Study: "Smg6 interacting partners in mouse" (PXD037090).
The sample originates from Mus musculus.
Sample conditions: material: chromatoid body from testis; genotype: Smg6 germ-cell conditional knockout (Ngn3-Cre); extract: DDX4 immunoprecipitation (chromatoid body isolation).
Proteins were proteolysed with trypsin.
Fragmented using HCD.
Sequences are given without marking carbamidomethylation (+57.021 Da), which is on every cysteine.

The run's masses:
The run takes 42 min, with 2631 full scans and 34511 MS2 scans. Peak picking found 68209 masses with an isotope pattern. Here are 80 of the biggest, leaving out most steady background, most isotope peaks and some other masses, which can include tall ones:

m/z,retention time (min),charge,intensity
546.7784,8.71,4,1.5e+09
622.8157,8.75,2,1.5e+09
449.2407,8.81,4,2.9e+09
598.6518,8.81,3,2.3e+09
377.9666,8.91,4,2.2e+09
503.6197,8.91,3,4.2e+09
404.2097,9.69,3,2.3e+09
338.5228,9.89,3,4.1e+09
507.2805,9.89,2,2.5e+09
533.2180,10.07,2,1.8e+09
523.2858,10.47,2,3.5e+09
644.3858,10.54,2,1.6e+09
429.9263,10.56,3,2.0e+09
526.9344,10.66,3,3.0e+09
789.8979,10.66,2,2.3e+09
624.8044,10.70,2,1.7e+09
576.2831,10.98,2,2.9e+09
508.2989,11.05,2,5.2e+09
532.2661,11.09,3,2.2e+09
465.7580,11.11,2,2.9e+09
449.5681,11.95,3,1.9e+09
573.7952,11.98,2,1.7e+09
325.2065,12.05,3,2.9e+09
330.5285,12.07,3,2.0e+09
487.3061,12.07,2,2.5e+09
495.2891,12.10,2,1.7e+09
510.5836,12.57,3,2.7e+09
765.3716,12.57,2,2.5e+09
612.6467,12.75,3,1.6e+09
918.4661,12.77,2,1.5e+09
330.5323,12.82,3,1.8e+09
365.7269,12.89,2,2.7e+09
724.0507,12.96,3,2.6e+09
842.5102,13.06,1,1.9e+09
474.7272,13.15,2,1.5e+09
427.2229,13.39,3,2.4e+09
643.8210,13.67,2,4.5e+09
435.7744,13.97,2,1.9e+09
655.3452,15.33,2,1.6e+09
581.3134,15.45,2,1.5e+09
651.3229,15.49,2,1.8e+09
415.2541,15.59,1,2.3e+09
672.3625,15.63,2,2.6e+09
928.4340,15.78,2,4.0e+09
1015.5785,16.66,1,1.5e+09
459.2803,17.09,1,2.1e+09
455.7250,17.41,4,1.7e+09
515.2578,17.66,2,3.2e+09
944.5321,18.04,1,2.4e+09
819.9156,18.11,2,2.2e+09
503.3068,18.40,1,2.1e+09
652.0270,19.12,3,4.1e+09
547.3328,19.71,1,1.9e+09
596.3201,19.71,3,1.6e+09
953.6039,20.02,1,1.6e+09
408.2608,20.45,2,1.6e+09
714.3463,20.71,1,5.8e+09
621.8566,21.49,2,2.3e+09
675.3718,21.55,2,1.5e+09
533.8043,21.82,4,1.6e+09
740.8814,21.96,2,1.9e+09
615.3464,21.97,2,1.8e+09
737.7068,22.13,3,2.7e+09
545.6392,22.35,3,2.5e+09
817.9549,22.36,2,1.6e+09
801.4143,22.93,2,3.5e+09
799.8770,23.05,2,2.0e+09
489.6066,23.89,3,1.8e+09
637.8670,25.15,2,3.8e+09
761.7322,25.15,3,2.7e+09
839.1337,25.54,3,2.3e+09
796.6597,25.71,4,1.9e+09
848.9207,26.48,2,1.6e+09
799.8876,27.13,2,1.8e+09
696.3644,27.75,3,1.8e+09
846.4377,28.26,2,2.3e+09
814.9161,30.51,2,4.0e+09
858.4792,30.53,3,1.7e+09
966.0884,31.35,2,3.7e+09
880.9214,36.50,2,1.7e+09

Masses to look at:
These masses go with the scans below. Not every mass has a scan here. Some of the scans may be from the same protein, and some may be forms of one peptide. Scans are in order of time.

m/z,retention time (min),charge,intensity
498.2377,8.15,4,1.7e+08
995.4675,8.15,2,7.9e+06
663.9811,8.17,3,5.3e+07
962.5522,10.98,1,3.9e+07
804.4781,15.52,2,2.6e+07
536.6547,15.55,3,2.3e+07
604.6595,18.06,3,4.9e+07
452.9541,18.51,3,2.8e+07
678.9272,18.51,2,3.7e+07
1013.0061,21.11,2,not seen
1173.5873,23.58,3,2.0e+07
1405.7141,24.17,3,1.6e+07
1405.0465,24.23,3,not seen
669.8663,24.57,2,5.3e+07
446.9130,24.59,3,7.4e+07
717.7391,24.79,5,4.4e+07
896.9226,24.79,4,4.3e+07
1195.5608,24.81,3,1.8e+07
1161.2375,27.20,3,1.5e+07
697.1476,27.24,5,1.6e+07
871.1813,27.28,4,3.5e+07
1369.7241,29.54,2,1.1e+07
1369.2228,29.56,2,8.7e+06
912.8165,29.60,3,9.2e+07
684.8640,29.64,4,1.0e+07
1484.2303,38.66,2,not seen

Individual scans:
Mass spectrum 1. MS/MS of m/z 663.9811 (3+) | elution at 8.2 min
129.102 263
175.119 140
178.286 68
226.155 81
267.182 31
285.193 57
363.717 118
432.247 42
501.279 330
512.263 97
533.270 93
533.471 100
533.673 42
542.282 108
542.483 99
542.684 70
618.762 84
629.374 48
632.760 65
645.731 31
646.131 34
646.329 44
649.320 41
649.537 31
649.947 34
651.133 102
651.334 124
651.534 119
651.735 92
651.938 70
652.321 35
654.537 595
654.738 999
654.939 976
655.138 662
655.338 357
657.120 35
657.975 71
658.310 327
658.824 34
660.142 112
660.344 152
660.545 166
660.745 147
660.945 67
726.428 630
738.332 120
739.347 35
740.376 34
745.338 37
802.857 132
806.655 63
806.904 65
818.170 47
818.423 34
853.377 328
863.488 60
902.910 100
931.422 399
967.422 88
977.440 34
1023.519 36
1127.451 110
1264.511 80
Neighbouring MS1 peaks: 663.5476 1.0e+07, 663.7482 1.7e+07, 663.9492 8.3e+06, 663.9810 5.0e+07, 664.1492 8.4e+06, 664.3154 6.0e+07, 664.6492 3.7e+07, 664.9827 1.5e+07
Rank 1: KGVTECYECHPKPTQR, 0.99
Matched peaks: 175.119 -> y1, 501.279 -> y4, 629.374 -> y5, 726.428 -> y6, 363.717 -> y6(2+), 863.488 -> y7, 432.247 -> y7(2+), 1023.519 -> y8, 512.263 -> y8(2+), 658.310 -> y10(2+), 738.332 -> y11(2+), 802.857 -> y12(2+), 853.377 -> y13(2+), 902.910 -> y14(2+), 931.422 -> y15(2+), 285.193 -> b3, 967.422 -> b8, 1127.451 -> b9, 1264.511 -> b10, 632.760 -> b10(2+), 745.338 -> b12(2+), 267.182 -> b3-H2O, 657.975 -> prec-H2O(3+)

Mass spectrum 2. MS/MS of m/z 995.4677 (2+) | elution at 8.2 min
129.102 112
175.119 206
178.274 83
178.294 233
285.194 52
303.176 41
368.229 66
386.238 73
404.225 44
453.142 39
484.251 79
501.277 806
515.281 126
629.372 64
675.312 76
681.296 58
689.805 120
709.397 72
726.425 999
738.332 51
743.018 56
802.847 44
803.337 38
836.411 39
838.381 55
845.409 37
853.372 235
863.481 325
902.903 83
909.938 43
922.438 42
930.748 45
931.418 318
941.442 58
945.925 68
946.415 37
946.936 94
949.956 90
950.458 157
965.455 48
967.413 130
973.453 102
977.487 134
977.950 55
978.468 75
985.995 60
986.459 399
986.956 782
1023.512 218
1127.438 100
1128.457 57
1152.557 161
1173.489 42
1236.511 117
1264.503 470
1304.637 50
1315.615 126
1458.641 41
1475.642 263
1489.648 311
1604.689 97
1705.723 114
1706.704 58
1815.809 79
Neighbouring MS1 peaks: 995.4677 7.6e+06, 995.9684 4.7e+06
The same neutral mass as scan 1, at another charge and at about the same time. Recurring here: that scan's y6, y7, y8, y11(2+), y12(2+), y13(2+), y14(2+) and y15(2+).
Rank 1: KGVTECYECHPKPTQR, 0.99
Matched peaks: 175.119 -> y1, 303.176 -> y2, 404.225 -> y3, 501.277 -> y4, 629.372 -> y5, 726.425 -> y6, 863.481 -> y7, 1023.512 -> y8, 1152.557 -> y9, 1315.615 -> y10, 1475.642 -> y11, 738.332 -> y11(2+), 1604.689 -> y12, 802.847 -> y12(2+), 1705.723 -> y13, 853.372 -> y13(2+), 902.903 -> y14(2+), 931.418 -> y15(2+), 285.194 -> b3, 386.238 -> b4, 515.281 -> b5, 675.312 -> b6, 838.381 -> b7, 967.413 -> b8, 1127.438 -> b9, 1264.503 -> b10, 1489.648 -> b12, 1815.809 -> b15, 484.251 -> y4-NH3, 709.397 -> y6-NH3, 368.229 -> b4-H2O, 1236.511 -> a10, 986.459 -> prec-H2O(2+), 986.956 -> prec-NH3(2+), 453.142 -> int ECY

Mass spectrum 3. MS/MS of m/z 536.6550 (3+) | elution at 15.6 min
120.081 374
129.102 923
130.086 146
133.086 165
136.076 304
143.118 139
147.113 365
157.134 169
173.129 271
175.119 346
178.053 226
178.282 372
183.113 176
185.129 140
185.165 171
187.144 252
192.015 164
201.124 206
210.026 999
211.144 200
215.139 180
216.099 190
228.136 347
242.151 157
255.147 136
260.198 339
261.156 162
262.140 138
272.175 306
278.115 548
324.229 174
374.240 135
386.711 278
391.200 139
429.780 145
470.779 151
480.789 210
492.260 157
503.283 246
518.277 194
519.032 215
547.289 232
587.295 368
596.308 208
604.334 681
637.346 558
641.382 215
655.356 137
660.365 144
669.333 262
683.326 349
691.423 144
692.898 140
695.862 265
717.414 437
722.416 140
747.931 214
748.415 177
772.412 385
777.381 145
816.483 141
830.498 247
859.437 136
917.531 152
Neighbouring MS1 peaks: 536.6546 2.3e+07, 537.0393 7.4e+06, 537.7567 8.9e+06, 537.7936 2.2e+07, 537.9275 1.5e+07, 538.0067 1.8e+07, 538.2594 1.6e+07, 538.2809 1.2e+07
Rank 1: LNVHKVTVLTLQDK, 0.99
Matched peaks: 147.113 -> y1, 262.140 -> y2, 503.283 -> y4, 604.334 -> y5, 717.414 -> y6, 816.483 -> y7, 917.531 -> y8, 641.382 -> y11(2+), 747.931 -> y13(2+), 228.136 -> b2, 691.423 -> b6, 129.102 -> y1-H2O, 130.086 -> y1-NH3, 722.416 -> b13-H2O(2+)

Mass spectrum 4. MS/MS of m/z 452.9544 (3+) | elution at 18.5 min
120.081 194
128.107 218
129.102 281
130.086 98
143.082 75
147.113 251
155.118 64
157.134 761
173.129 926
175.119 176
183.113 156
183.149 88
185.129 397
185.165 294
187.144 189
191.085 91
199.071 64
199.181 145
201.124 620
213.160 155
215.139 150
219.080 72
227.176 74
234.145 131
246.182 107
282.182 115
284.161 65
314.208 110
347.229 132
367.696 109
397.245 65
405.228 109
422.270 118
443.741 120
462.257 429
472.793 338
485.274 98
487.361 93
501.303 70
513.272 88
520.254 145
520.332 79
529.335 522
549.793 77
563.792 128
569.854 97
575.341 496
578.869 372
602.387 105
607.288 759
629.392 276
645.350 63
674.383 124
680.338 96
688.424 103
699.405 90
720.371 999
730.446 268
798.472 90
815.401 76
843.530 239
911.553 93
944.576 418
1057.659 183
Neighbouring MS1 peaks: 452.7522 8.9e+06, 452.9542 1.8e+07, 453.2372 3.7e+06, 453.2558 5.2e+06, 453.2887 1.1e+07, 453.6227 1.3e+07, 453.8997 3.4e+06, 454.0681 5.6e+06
Rank 1: VTVLTLQDKIVK, 0.99
Matched peaks: 147.113 -> y1, 246.182 -> y2, 487.361 -> y4, 602.387 -> y5, 730.446 -> y6, 843.530 -> y7, 422.270 -> y7(2+), 944.576 -> y8, 472.793 -> y8(2+), 1057.659 -> y9, 529.335 -> y9(2+), 578.869 -> y10(2+), 629.392 -> y11(2+), 201.124 -> b2, 129.102 -> y1-H2O, 130.086 -> y1-NH3, 520.332 -> y9-H2O(2+), 183.113 -> b2-H2O, 282.182 -> b3-H2O, 173.129 -> a2, 314.208 -> int TVL, 485.274 -> int LQDK

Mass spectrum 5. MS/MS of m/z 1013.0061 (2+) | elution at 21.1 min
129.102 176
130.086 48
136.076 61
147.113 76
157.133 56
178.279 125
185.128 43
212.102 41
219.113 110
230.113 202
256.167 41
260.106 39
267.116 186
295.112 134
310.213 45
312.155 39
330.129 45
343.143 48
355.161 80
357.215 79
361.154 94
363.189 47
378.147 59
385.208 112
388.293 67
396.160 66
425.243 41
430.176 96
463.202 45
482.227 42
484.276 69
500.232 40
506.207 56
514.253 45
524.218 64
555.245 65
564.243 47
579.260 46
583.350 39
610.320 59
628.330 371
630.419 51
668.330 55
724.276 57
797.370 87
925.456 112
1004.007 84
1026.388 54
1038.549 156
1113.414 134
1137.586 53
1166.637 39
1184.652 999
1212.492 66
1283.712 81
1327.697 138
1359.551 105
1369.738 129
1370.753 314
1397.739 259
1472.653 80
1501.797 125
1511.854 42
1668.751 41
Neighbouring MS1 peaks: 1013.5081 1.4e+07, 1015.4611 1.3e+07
Rank 1: YMTQMSVPEQAELEKLK, 0.99
Matched peaks: 147.113 -> y1, 388.293 -> y3, 630.419 -> y5, 1184.652 -> y10, 1283.712 -> y11, 1370.753 -> y12, 1501.797 -> y13, 295.112 -> b2, 396.160 -> b3, 524.218 -> b4, 129.102 -> y1-H2O, 130.086 -> y1-NH3, 1166.637 -> y10-H2O, 378.147 -> b3-H2O, 506.207 -> b4-H2O, 724.276 -> b6-H2O, 267.116 -> a2, 1004.007 -> prec-H2O(2+), 343.143 -> int MTQ-H2O, 355.161 -> int PEQ, 361.154 -> int MTQ, 555.245 -> int PEQAE, 668.330 -> int PEQAEL, 136.076 -> imm(Y)
Another precursor seems to contribute: AIAEELAPERGFLPPASEK/2 at m/z 1013.04, with 185.128 -> b2, 256.167 -> b3, 363.189 -> y3, 385.208 -> b4, 514.253 -> b5, 628.330 -> y6, 1137.586 -> b11, 1327.697 -> y12, 1397.739 -> b13

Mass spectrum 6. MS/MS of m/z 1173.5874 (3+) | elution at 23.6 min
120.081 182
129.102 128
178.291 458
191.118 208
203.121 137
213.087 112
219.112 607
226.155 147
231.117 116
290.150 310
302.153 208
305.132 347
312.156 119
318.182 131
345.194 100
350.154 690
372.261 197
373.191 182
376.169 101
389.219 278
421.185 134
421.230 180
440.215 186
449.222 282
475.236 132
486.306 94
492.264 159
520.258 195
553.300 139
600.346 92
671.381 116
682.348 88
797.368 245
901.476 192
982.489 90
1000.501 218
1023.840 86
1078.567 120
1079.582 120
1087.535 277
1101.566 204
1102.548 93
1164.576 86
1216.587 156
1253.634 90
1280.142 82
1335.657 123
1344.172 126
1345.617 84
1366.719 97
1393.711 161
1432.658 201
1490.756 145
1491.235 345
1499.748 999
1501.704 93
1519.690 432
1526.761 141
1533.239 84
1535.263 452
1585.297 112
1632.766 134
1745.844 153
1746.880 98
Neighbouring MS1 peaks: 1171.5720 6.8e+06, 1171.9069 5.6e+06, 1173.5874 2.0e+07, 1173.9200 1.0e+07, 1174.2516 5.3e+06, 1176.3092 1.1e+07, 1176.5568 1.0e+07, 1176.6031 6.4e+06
Rank 1: FAMVAPDVQIEDGKGTILISSEEGETEANNPKK at M+1, 0.99
Matched peaks: 372.261 -> y3, 486.306 -> y4, 600.346 -> y5, 671.381 -> y6, 901.476 -> y8, 1087.535 -> y10, 1216.587 -> y11, 1345.617 -> y12, 1432.658 -> y13, 1519.690 -> y14, 1632.766 -> y15, 1745.844 -> y16, 1101.566 -> y21(2+), 1280.142 -> y24(2+), 1344.172 -> y25(2+), 1393.711 -> y26(2+), 1499.748 -> y28(2+), 1535.263 -> y29(2+), 219.112 -> b2, 350.154 -> b3, 449.222 -> b4, 520.258 -> b5, 129.102 -> y1-H2O, 1000.501 -> y19-NH3(2+), 1335.657 -> y25-NH3(2+), 1490.756 -> y28-H2O(2+), 1491.235 -> y28-NH3(2+), 1526.761 -> y29-NH3(2+), 191.118 -> a2, 421.230 -> a4, 492.264 -> a5, 203.121 -> int MV-CO, 213.087 -> int PD, 226.155 -> int PK, 231.117 -> int MV, 302.153 -> int AMV, 312.156 -> int PDV, 373.191 -> int AMVA, 440.215 -> int PDVQ, 553.300 -> int PDVQI, 120.081 -> imm(F)

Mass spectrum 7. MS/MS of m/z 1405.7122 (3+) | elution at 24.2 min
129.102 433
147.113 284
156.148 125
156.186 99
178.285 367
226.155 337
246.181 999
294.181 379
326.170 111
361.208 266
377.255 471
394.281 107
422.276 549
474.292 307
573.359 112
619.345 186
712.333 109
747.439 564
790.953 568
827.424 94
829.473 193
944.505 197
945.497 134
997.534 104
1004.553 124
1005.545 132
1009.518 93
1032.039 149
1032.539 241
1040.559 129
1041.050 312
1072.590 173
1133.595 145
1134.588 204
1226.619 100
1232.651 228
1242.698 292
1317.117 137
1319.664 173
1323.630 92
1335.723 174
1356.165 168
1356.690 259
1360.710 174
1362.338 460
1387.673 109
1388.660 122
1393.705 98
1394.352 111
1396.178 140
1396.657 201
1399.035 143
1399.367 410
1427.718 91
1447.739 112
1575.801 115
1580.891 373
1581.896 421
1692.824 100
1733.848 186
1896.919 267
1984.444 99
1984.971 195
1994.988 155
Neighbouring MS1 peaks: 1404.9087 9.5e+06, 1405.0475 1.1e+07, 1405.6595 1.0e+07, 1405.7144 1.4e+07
Rank 1: KPPVPLDWAEVQSQGEAN[Deamidated]ADQQNEPQLGLKDQQVLDVK at M+2, 0.35; else KPPVPLDWAEVQSQGEANADQQN[Deamidated]EPQLGLKDQQVLDVK at M+2, 0.30; else KPPVPLDWAEVQSQGEANADQ[Deamidated]QNEPQLGLKDQQVLDVK at M+2, 0.10; else KPPVPLDWAEVQSQGEANADQQ[Deamidated]NEPQLGLKDQQVLDVK at M+2, 0.10
Matched peaks (top candidate): 147.113 -> y1, 246.181 -> y2, 361.208 -> y3, 474.292 -> y4, 573.359 -> y5, 829.473 -> y7, 944.505 -> y8, 1072.590 -> y9, 1242.698 -> y11, 1580.891 -> y14, 790.953 -> y14(2+), 1040.559 -> y18(2+), 1226.619 -> y22(2+), 1319.664 -> y24(2+), 1733.848 -> y31(2+), 1362.338 -> y37(3+), 226.155 -> b2, 422.276 -> b4, 747.439 -> b7, 1004.553 -> b9, 1133.595 -> b10, 1232.651 -> b11, 1360.710 -> b12, 1447.739 -> b13, 1575.801 -> b14, 1317.117 -> b24(2+), 1692.824 -> b31(2+), 1984.444 -> b36(2+), 129.102 -> y1-H2O, 1032.039 -> y18-NH3(2+), 394.281 -> a4, 1399.035 -> prec-H2O(3+), 1399.367 -> prec-NH3(3+), 294.181 -> int PPV, 326.170 -> int PLD, 619.345 -> int PPVPLD, 712.333 -> int PLDWAE, 1032.539 -> y18-NH3(2+) isotope, 1581.896 -> y14 isotope

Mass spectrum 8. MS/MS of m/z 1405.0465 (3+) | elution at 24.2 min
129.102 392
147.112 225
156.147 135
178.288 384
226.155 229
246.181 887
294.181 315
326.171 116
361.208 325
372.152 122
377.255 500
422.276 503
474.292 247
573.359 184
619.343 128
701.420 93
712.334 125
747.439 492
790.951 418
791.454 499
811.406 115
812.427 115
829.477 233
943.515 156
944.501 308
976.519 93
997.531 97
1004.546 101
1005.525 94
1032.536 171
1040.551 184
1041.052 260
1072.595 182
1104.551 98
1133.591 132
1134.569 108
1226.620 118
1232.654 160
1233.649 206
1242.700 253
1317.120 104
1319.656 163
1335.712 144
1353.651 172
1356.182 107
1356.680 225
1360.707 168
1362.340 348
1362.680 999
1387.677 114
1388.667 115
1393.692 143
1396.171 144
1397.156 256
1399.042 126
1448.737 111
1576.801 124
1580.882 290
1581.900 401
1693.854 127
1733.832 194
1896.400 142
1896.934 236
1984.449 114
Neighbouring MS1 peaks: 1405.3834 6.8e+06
Rank 1: KPPVPLDWAEVQSQGEAN[Deamidated]ADQQNEPQLGLKDQQVLDVK, 0.45; else KPPVPLDWAEVQSQGEANADQ[Deamidated]QNEPQLGLKDQQVLDVK, 0.15; else KPPVPLDWAEVQSQ[Deamidated]GEANADQQNEPQLGLKDQQVLDVK, 0.10; else KPPVPLDWAEVQ[Deamidated]SQGEANADQQNEPQLGLKDQQVLDVK, 0.10
Matched peaks (top candidate): 147.112 -> y1, 246.181 -> y2, 361.208 -> y3, 474.292 -> y4, 573.359 -> y5, 701.420 -> y6, 829.477 -> y7, 944.501 -> y8, 1072.595 -> y9, 1242.700 -> y11, 1580.882 -> y14, 790.951 -> y14(2+), 976.519 -> y17(2+), 1040.551 -> y18(2+), 1226.620 -> y22(2+), 1319.656 -> y24(2+), 1733.832 -> y31(2+), 1896.400 -> y34(2+), 1362.340 -> y37(3+), 226.155 -> b2, 422.276 -> b4, 747.439 -> b7, 1004.546 -> b9, 1133.591 -> b10, 1232.654 -> b11, 1360.707 -> b12, 1317.120 -> b24(2+), 1984.449 -> b36(2+), 129.102 -> y1-H2O, 1399.042 -> prec-H2O(3+), 294.181 -> int PPV, 326.171 -> int PLD, 372.152 -> int DQQ, 619.343 -> int PPVPLD, 791.454 -> y14(2+) isotope, 1041.052 -> y18(2+) isotope, 1233.649 -> b11 isotope, 1362.680 -> y37(3+) isotope

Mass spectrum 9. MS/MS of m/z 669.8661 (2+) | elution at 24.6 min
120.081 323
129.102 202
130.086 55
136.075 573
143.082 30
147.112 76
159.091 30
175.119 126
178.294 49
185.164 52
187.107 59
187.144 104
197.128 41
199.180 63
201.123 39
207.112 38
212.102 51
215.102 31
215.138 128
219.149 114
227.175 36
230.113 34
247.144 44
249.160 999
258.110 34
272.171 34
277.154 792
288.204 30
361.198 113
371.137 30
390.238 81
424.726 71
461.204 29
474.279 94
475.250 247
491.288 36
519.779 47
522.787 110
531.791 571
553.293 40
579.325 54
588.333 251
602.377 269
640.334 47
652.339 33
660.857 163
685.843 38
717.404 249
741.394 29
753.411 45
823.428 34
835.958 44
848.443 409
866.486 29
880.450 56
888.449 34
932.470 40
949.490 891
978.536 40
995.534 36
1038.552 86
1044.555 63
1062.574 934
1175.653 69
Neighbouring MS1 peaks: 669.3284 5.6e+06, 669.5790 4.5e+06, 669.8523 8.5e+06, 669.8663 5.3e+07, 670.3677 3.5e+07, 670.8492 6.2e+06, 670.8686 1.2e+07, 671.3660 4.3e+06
Rank 1: YLLTMDKLWR, 0.99
Matched peaks: 175.119 -> y1, 361.198 -> y2, 474.279 -> y3, 602.377 -> y4, 717.404 -> y5, 848.443 -> y6, 424.726 -> y6(2+), 949.490 -> y7, 475.250 -> y7(2+), 1062.574 -> y8, 531.791 -> y8(2+), 1175.653 -> y9, 588.333 -> y9(2+), 277.154 -> b2, 390.238 -> b3, 491.288 -> b4, 978.536 -> b8, 932.470 -> y7-NH3, 1044.555 -> y8-H2O, 522.787 -> y8-H2O(2+), 579.325 -> y9-H2O(2+), 249.160 -> a2, 660.857 -> prec-H2O(2+), 187.144 -> int LT-CO, 197.128 -> int LT-H2O, 199.180 -> int LL-CO, 215.138 -> int LT, 227.175 -> int LL, 461.204 -> int LTMD, 136.075 -> imm(Y), 159.091 -> imm(W)

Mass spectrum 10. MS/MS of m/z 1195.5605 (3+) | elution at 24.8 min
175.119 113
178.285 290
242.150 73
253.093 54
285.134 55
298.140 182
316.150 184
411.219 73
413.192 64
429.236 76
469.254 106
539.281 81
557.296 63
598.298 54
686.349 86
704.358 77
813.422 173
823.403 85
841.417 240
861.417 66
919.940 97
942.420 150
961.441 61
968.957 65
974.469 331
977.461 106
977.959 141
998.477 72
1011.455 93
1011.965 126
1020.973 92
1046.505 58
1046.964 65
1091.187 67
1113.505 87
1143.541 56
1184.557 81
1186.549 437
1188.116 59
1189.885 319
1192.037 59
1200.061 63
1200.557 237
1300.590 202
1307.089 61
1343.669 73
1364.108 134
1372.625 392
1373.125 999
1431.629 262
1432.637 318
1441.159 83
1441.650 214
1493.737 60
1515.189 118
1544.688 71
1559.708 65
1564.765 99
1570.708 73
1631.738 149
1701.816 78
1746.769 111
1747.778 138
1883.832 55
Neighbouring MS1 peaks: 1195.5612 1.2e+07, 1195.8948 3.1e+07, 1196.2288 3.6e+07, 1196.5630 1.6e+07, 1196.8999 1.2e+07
Rank 1: ESVLQFHPQANIEAHHDSIMNPDYNVEFFR, 0.99
Matched peaks: 175.119 -> y1, 469.254 -> y3, 598.298 -> y4, 974.469 -> y7, 1186.549 -> y9, 1300.590 -> y10, 1431.629 -> y11, 1631.738 -> y13, 1746.769 -> y14, 1883.832 -> y15, 942.420 -> y15(2+), 1372.625 -> y23(2+), 1441.159 -> y24(2+), 316.150 -> b3, 429.236 -> b4, 557.296 -> b5, 704.358 -> b6, 841.417 -> b7, 1493.737 -> b13, 1564.765 -> b14, 1701.816 -> b15, 919.940 -> b16(2+), 977.461 -> b17(2+), 1020.973 -> b18(2+), 1200.061 -> b21(2+), 1364.108 -> y23-NH3(2+), 1432.637 -> y24-NH3(2+), 298.140 -> b3-H2O, 411.219 -> b4-H2O, 539.281 -> b5-H2O, 686.349 -> b6-H2O, 823.403 -> b7-H2O, 968.957 -> b17-NH3(2+), 1011.965 -> b18-H2O(2+), 813.422 -> a7, 1189.885 -> prec-NH3(3+), 242.150 -> int LQ, 253.093 -> int HD, 285.134 -> int FH, 413.192 -> int QFH, 977.959 -> b17(2+) isotope, 1373.125 -> y23(2+) isotope, 1441.650 -> y24(2+) isotope, 1747.778 -> y14 isotope

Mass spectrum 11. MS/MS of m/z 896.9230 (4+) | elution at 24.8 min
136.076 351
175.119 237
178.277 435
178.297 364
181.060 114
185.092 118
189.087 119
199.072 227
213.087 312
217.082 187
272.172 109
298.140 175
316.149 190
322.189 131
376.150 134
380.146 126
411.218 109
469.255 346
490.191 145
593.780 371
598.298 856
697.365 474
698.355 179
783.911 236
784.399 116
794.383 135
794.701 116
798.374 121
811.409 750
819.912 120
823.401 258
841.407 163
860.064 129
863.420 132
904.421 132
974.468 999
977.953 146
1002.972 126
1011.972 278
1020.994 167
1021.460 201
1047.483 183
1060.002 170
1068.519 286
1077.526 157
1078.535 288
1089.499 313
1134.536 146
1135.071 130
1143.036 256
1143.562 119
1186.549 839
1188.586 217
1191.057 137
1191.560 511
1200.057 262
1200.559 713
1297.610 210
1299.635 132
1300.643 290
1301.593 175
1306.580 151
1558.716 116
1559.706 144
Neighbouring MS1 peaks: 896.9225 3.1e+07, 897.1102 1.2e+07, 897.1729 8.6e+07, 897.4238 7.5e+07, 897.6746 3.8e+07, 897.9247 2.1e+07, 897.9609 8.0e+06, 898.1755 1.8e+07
The same neutral mass as scan 10, at another charge and at about the same time. Recurring here: that scan's b7, b18(2+), b21(2+), y1, y3, y4, y7 and y9.
Rank 1: ESVLQFHPQANIEAHHDSIMNPDYNVEFFR, 0.99
Matched peaks: 175.119 -> y1, 322.189 -> y2, 469.255 -> y3, 598.298 -> y4, 697.365 -> y5, 811.409 -> y6, 974.468 -> y7, 1089.499 -> y8, 1186.549 -> y9, 593.780 -> y9(2+), 217.082 -> b2, 316.149 -> b3, 841.407 -> b7, 1020.994 -> b18(2+), 1077.526 -> b19(2+), 1143.036 -> b20(2+), 1200.057 -> b21(2+), 1558.716 -> b27(2+), 794.383 -> y6-NH3, 199.072 -> b2-H2O, 298.140 -> b3-H2O, 411.218 -> b4-H2O, 823.401 -> b7-H2O, 1011.972 -> b18-H2O(2+), 1068.519 -> b19-H2O(2+), 1134.536 -> b20-NH3(2+), 1191.057 -> b21-H2O(2+), 1191.560 -> b21-NH3(2+), 189.087 -> a2, 185.092 -> int PD-CO, 213.087 -> int PD, 376.150 -> int PDY, 490.191 -> int NPDY, 136.076 -> imm(Y), 1200.559 -> b21(2+) isotope

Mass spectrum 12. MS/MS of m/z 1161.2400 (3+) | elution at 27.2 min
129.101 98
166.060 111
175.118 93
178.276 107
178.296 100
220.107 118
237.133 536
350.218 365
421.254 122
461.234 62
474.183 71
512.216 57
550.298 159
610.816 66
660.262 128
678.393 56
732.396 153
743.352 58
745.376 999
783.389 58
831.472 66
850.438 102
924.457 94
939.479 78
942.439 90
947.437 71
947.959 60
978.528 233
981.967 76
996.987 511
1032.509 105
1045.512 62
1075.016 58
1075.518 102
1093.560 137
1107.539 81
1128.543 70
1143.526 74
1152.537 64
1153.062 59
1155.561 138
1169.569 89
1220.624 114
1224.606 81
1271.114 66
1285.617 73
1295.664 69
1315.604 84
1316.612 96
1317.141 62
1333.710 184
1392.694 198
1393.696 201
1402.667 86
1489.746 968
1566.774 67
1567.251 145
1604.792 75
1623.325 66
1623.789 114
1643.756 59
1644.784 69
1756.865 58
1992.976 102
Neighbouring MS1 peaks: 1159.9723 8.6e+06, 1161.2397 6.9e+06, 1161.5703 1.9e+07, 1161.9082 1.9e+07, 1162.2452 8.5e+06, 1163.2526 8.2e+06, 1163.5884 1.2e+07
Rank 1: VHLAEKGDGAELIWDKDDPPAMDFVTSAANLR, 0.99
Matched peaks: 175.118 -> y1, 732.396 -> y7, 831.472 -> y8, 978.528 -> y9, 1093.560 -> y10, 1224.606 -> y11, 1295.664 -> y12, 1392.694 -> y13, 1489.746 -> y14, 745.376 -> y14(2+), 1604.792 -> y15, 924.457 -> y17(2+), 981.967 -> y18(2+), 1075.016 -> y19(2+), 1402.667 -> y26(2+), 1566.774 -> y29(2+), 237.133 -> b2, 350.218 -> b3, 421.254 -> b4, 550.298 -> b5, 678.393 -> b6, 850.438 -> b8, 1107.539 -> b11, 1220.624 -> b12, 610.816 -> b12(2+), 1333.710 -> b13, 939.479 -> b17(2+), 1992.976 -> b18, 996.987 -> b18(2+), 1045.512 -> b19(2+), 1317.141 -> b24-H2O(2+), 1155.561 -> prec-NH3(3+), 474.183 -> int DKDD, 512.216 -> int PPAMD, 1075.518 -> y19(2+) isotope, 1393.696 -> y13 isotope
Another precursor seems to contribute: KEEQEVQATLESEEVDLNAGLHGNWTLENAK/3 at m/z 1161.23, with 461.234 -> y4, 743.352 -> b6, 1032.509 -> y9, 1169.569 -> y10

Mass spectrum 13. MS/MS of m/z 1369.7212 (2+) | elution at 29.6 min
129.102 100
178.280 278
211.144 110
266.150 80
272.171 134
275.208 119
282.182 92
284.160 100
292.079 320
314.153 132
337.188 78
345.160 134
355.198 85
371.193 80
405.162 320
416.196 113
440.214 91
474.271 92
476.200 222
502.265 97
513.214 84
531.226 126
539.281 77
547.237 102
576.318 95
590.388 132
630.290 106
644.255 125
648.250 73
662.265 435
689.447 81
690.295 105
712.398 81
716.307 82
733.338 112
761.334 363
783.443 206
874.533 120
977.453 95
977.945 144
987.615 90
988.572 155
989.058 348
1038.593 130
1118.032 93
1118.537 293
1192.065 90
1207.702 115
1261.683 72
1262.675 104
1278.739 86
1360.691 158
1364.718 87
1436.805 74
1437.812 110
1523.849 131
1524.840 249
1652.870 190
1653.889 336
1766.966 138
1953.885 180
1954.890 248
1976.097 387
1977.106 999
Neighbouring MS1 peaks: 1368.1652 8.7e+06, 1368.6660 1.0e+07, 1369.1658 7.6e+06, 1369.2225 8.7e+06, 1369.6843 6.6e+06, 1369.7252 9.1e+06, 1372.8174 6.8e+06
Rank 1: MCLAADVPLIESGTAGYLGQVTTIKK at M+2, 0.99
Matched peaks: 275.208 -> y2, 590.388 -> y5, 689.447 -> y6, 874.533 -> y8, 987.615 -> y9, 1207.702 -> y11, 1278.739 -> y12, 1436.805 -> y14, 1523.849 -> y15, 1652.870 -> y16, 1976.097 -> y19, 292.079 -> b2, 405.162 -> b3, 476.200 -> b4, 547.237 -> b5, 662.265 -> b6, 761.334 -> b7, 129.102 -> y1-H2O, 644.255 -> b6-H2O, 733.338 -> a7, 345.160 -> int CLA, 371.193 -> int LAAD, 416.196 -> int CLAA, 1437.812 -> y14 isotope, 1977.106 -> y19 isotope

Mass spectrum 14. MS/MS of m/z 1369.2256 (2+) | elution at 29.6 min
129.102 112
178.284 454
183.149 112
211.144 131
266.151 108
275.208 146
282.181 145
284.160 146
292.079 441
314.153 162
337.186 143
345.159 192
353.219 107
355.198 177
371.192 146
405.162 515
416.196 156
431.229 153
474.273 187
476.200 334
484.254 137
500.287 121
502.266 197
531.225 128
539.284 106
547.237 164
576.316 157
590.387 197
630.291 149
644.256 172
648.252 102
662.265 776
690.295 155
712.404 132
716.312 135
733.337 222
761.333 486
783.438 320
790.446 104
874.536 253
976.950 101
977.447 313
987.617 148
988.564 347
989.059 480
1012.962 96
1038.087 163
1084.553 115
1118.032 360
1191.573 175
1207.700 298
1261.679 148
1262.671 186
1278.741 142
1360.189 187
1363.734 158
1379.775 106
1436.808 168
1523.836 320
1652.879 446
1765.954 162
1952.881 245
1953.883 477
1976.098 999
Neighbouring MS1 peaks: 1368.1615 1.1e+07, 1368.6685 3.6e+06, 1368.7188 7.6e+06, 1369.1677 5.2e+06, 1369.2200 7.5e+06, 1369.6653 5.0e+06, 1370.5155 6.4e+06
Rank 1: MCLAADVPLIESGTAGYLGQVTTIKK at M+1, 0.99
Matched peaks: 275.208 -> y2, 590.387 -> y5, 874.536 -> y8, 987.617 -> y9, 1207.700 -> y11, 1278.741 -> y12, 1379.775 -> y13, 1436.808 -> y14, 1523.836 -> y15, 1652.879 -> y16, 1765.954 -> y17, 1976.098 -> y19, 988.564 -> y19(2+), 1038.087 -> y20(2+), 292.079 -> b2, 405.162 -> b3, 476.200 -> b4, 547.237 -> b5, 662.265 -> b6, 761.333 -> b7, 1084.553 -> b10, 129.102 -> y1-H2O, 644.256 -> b6-H2O, 733.337 -> a7, 1360.189 -> prec-NH3(2+), 183.149 -> int PL-CO, 211.144 -> int PL, 345.159 -> int CLA, 371.192 -> int LAAD, 416.196 -> int CLAA, 989.059 -> y19(2+) isotope

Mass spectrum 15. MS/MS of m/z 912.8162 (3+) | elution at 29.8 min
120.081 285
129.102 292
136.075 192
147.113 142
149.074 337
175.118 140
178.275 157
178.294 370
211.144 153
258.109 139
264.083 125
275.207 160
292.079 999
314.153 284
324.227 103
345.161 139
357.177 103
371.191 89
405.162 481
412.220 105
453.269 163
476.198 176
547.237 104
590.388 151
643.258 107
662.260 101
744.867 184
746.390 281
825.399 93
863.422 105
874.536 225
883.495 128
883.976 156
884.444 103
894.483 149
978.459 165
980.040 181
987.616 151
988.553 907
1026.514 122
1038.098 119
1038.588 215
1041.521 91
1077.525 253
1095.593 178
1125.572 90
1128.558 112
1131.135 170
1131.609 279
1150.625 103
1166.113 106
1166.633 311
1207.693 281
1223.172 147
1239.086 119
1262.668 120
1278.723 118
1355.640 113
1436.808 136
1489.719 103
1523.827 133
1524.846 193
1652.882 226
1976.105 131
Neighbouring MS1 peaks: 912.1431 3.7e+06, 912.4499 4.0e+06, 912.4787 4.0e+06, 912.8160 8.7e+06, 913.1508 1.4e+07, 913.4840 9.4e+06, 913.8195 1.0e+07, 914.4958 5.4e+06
Rank 1: MCLAADVPLIESGTAGYLGQVTTIKK, 0.99
Matched peaks: 147.113 -> y1, 275.207 -> y2, 590.388 -> y5, 874.536 -> y8, 987.616 -> y9, 1207.693 -> y11, 1278.723 -> y12, 1436.808 -> y14, 1523.827 -> y15, 1652.882 -> y16, 883.495 -> y17(2+), 1976.105 -> y19, 988.553 -> y19(2+), 1038.098 -> y20(2+), 1095.593 -> y21(2+), 1131.135 -> y22(2+), 1166.633 -> y23(2+), 1223.172 -> y24(2+), 292.079 -> b2, 405.162 -> b3, 476.198 -> b4, 547.237 -> b5, 662.260 -> b6, 129.102 -> y1-H2O, 980.040 -> y19-NH3(2+), 264.083 -> a2, 211.144 -> int PL, 258.109 -> int AAD, 324.227 -> int PLI, 345.161 -> int CLA, 357.177 -> int AADV, 371.191 -> int LAAD, 453.269 -> int PLIE, 136.075 -> imm(Y)

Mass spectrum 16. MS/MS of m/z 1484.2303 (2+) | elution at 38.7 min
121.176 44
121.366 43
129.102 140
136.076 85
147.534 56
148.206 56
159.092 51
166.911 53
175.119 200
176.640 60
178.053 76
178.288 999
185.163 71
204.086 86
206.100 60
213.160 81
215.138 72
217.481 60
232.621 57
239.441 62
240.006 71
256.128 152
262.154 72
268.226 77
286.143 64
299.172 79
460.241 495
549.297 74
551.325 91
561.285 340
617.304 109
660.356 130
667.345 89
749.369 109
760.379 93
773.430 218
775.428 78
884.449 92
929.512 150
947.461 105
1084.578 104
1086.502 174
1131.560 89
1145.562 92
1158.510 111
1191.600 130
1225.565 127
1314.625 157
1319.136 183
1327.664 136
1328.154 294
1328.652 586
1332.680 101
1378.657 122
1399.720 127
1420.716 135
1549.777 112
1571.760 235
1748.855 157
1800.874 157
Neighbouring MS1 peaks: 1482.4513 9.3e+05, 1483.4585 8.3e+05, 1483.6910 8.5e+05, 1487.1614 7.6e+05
Rank 1: none found

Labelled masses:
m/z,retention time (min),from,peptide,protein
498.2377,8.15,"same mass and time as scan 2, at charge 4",KGVTECYECHPKPTQR,Uba2
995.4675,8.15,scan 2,KGVTECYECHPKPTQR,Uba2
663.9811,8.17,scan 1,KGVTECYECHPKPTQR,Uba2
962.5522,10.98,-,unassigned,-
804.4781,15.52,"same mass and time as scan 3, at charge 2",LNVHKVTVLTLQDK,Uba2
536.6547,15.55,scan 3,LNVHKVTVLTLQDK,Uba2
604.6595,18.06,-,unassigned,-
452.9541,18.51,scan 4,VTVLTLQDKIVK,Uba2
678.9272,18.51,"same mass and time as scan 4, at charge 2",VTVLTLQDKIVK,Uba2
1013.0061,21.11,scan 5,YMTQMSVPEQAELEKLK,Pcm1
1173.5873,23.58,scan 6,FAMVAPDVQIEDGKGTILISSEEGETEANNPKK at M+1,Uba2
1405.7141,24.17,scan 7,KPPVPLDWAEVQSQGEAN[Deamidated]ADQQNEPQLGLKDQQVLDVK at M+2 (uncertain),Uba2
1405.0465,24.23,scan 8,KPPVPLDWAEVQSQGEAN[Deamidated]ADQQNEPQLGLKDQQVLDVK (only a guess),"Uba2, if the peptide is right"
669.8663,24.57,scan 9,YLLTMDKLWR,Uba2
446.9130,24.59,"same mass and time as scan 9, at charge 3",YLLTMDKLWR,Uba2
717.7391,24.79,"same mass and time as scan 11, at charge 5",ESVLQFHPQANIEAHHDSIMNPDYNVEFFR,Uba2
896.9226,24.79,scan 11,ESVLQFHPQANIEAHHDSIMNPDYNVEFFR,Uba2
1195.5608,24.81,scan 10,ESVLQFHPQANIEAHHDSIMNPDYNVEFFR,Uba2
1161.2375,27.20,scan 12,VHLAEKGDGAELIWDKDDPPAMDFVTSAANLR,Uba2
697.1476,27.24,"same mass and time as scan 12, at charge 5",VHLAEKGDGAELIWDKDDPPAMDFVTSAANLR,Uba2
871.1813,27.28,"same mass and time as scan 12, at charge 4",VHLAEKGDGAELIWDKDDPPAMDFVTSAANLR,Uba2
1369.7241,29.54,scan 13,MCLAADVPLIESGTAGYLGQVTTIKK at M+2,Uba2
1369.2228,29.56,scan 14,MCLAADVPLIESGTAGYLGQVTTIKK at M+1,Uba2
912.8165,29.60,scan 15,MCLAADVPLIESGTAGYLGQVTTIKK,Uba2
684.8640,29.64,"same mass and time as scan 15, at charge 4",MCLAADVPLIESGTAGYLGQVTTIKK,Uba2
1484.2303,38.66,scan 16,unassigned,-

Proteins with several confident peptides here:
- Scans 1, 2, 3, 4, 6, 7, 9, 10, 11, 12, 13, 14 and 15: 9 peptides of SUMO-activating enzyme subunit 2 (Uba2, Q9Z1F9). These scans cover residues 78-107, 128-168, 265-274, 277-314, 329-360, 452-468 and 471-503 of its 638 residues. Scan 8 may belong here too.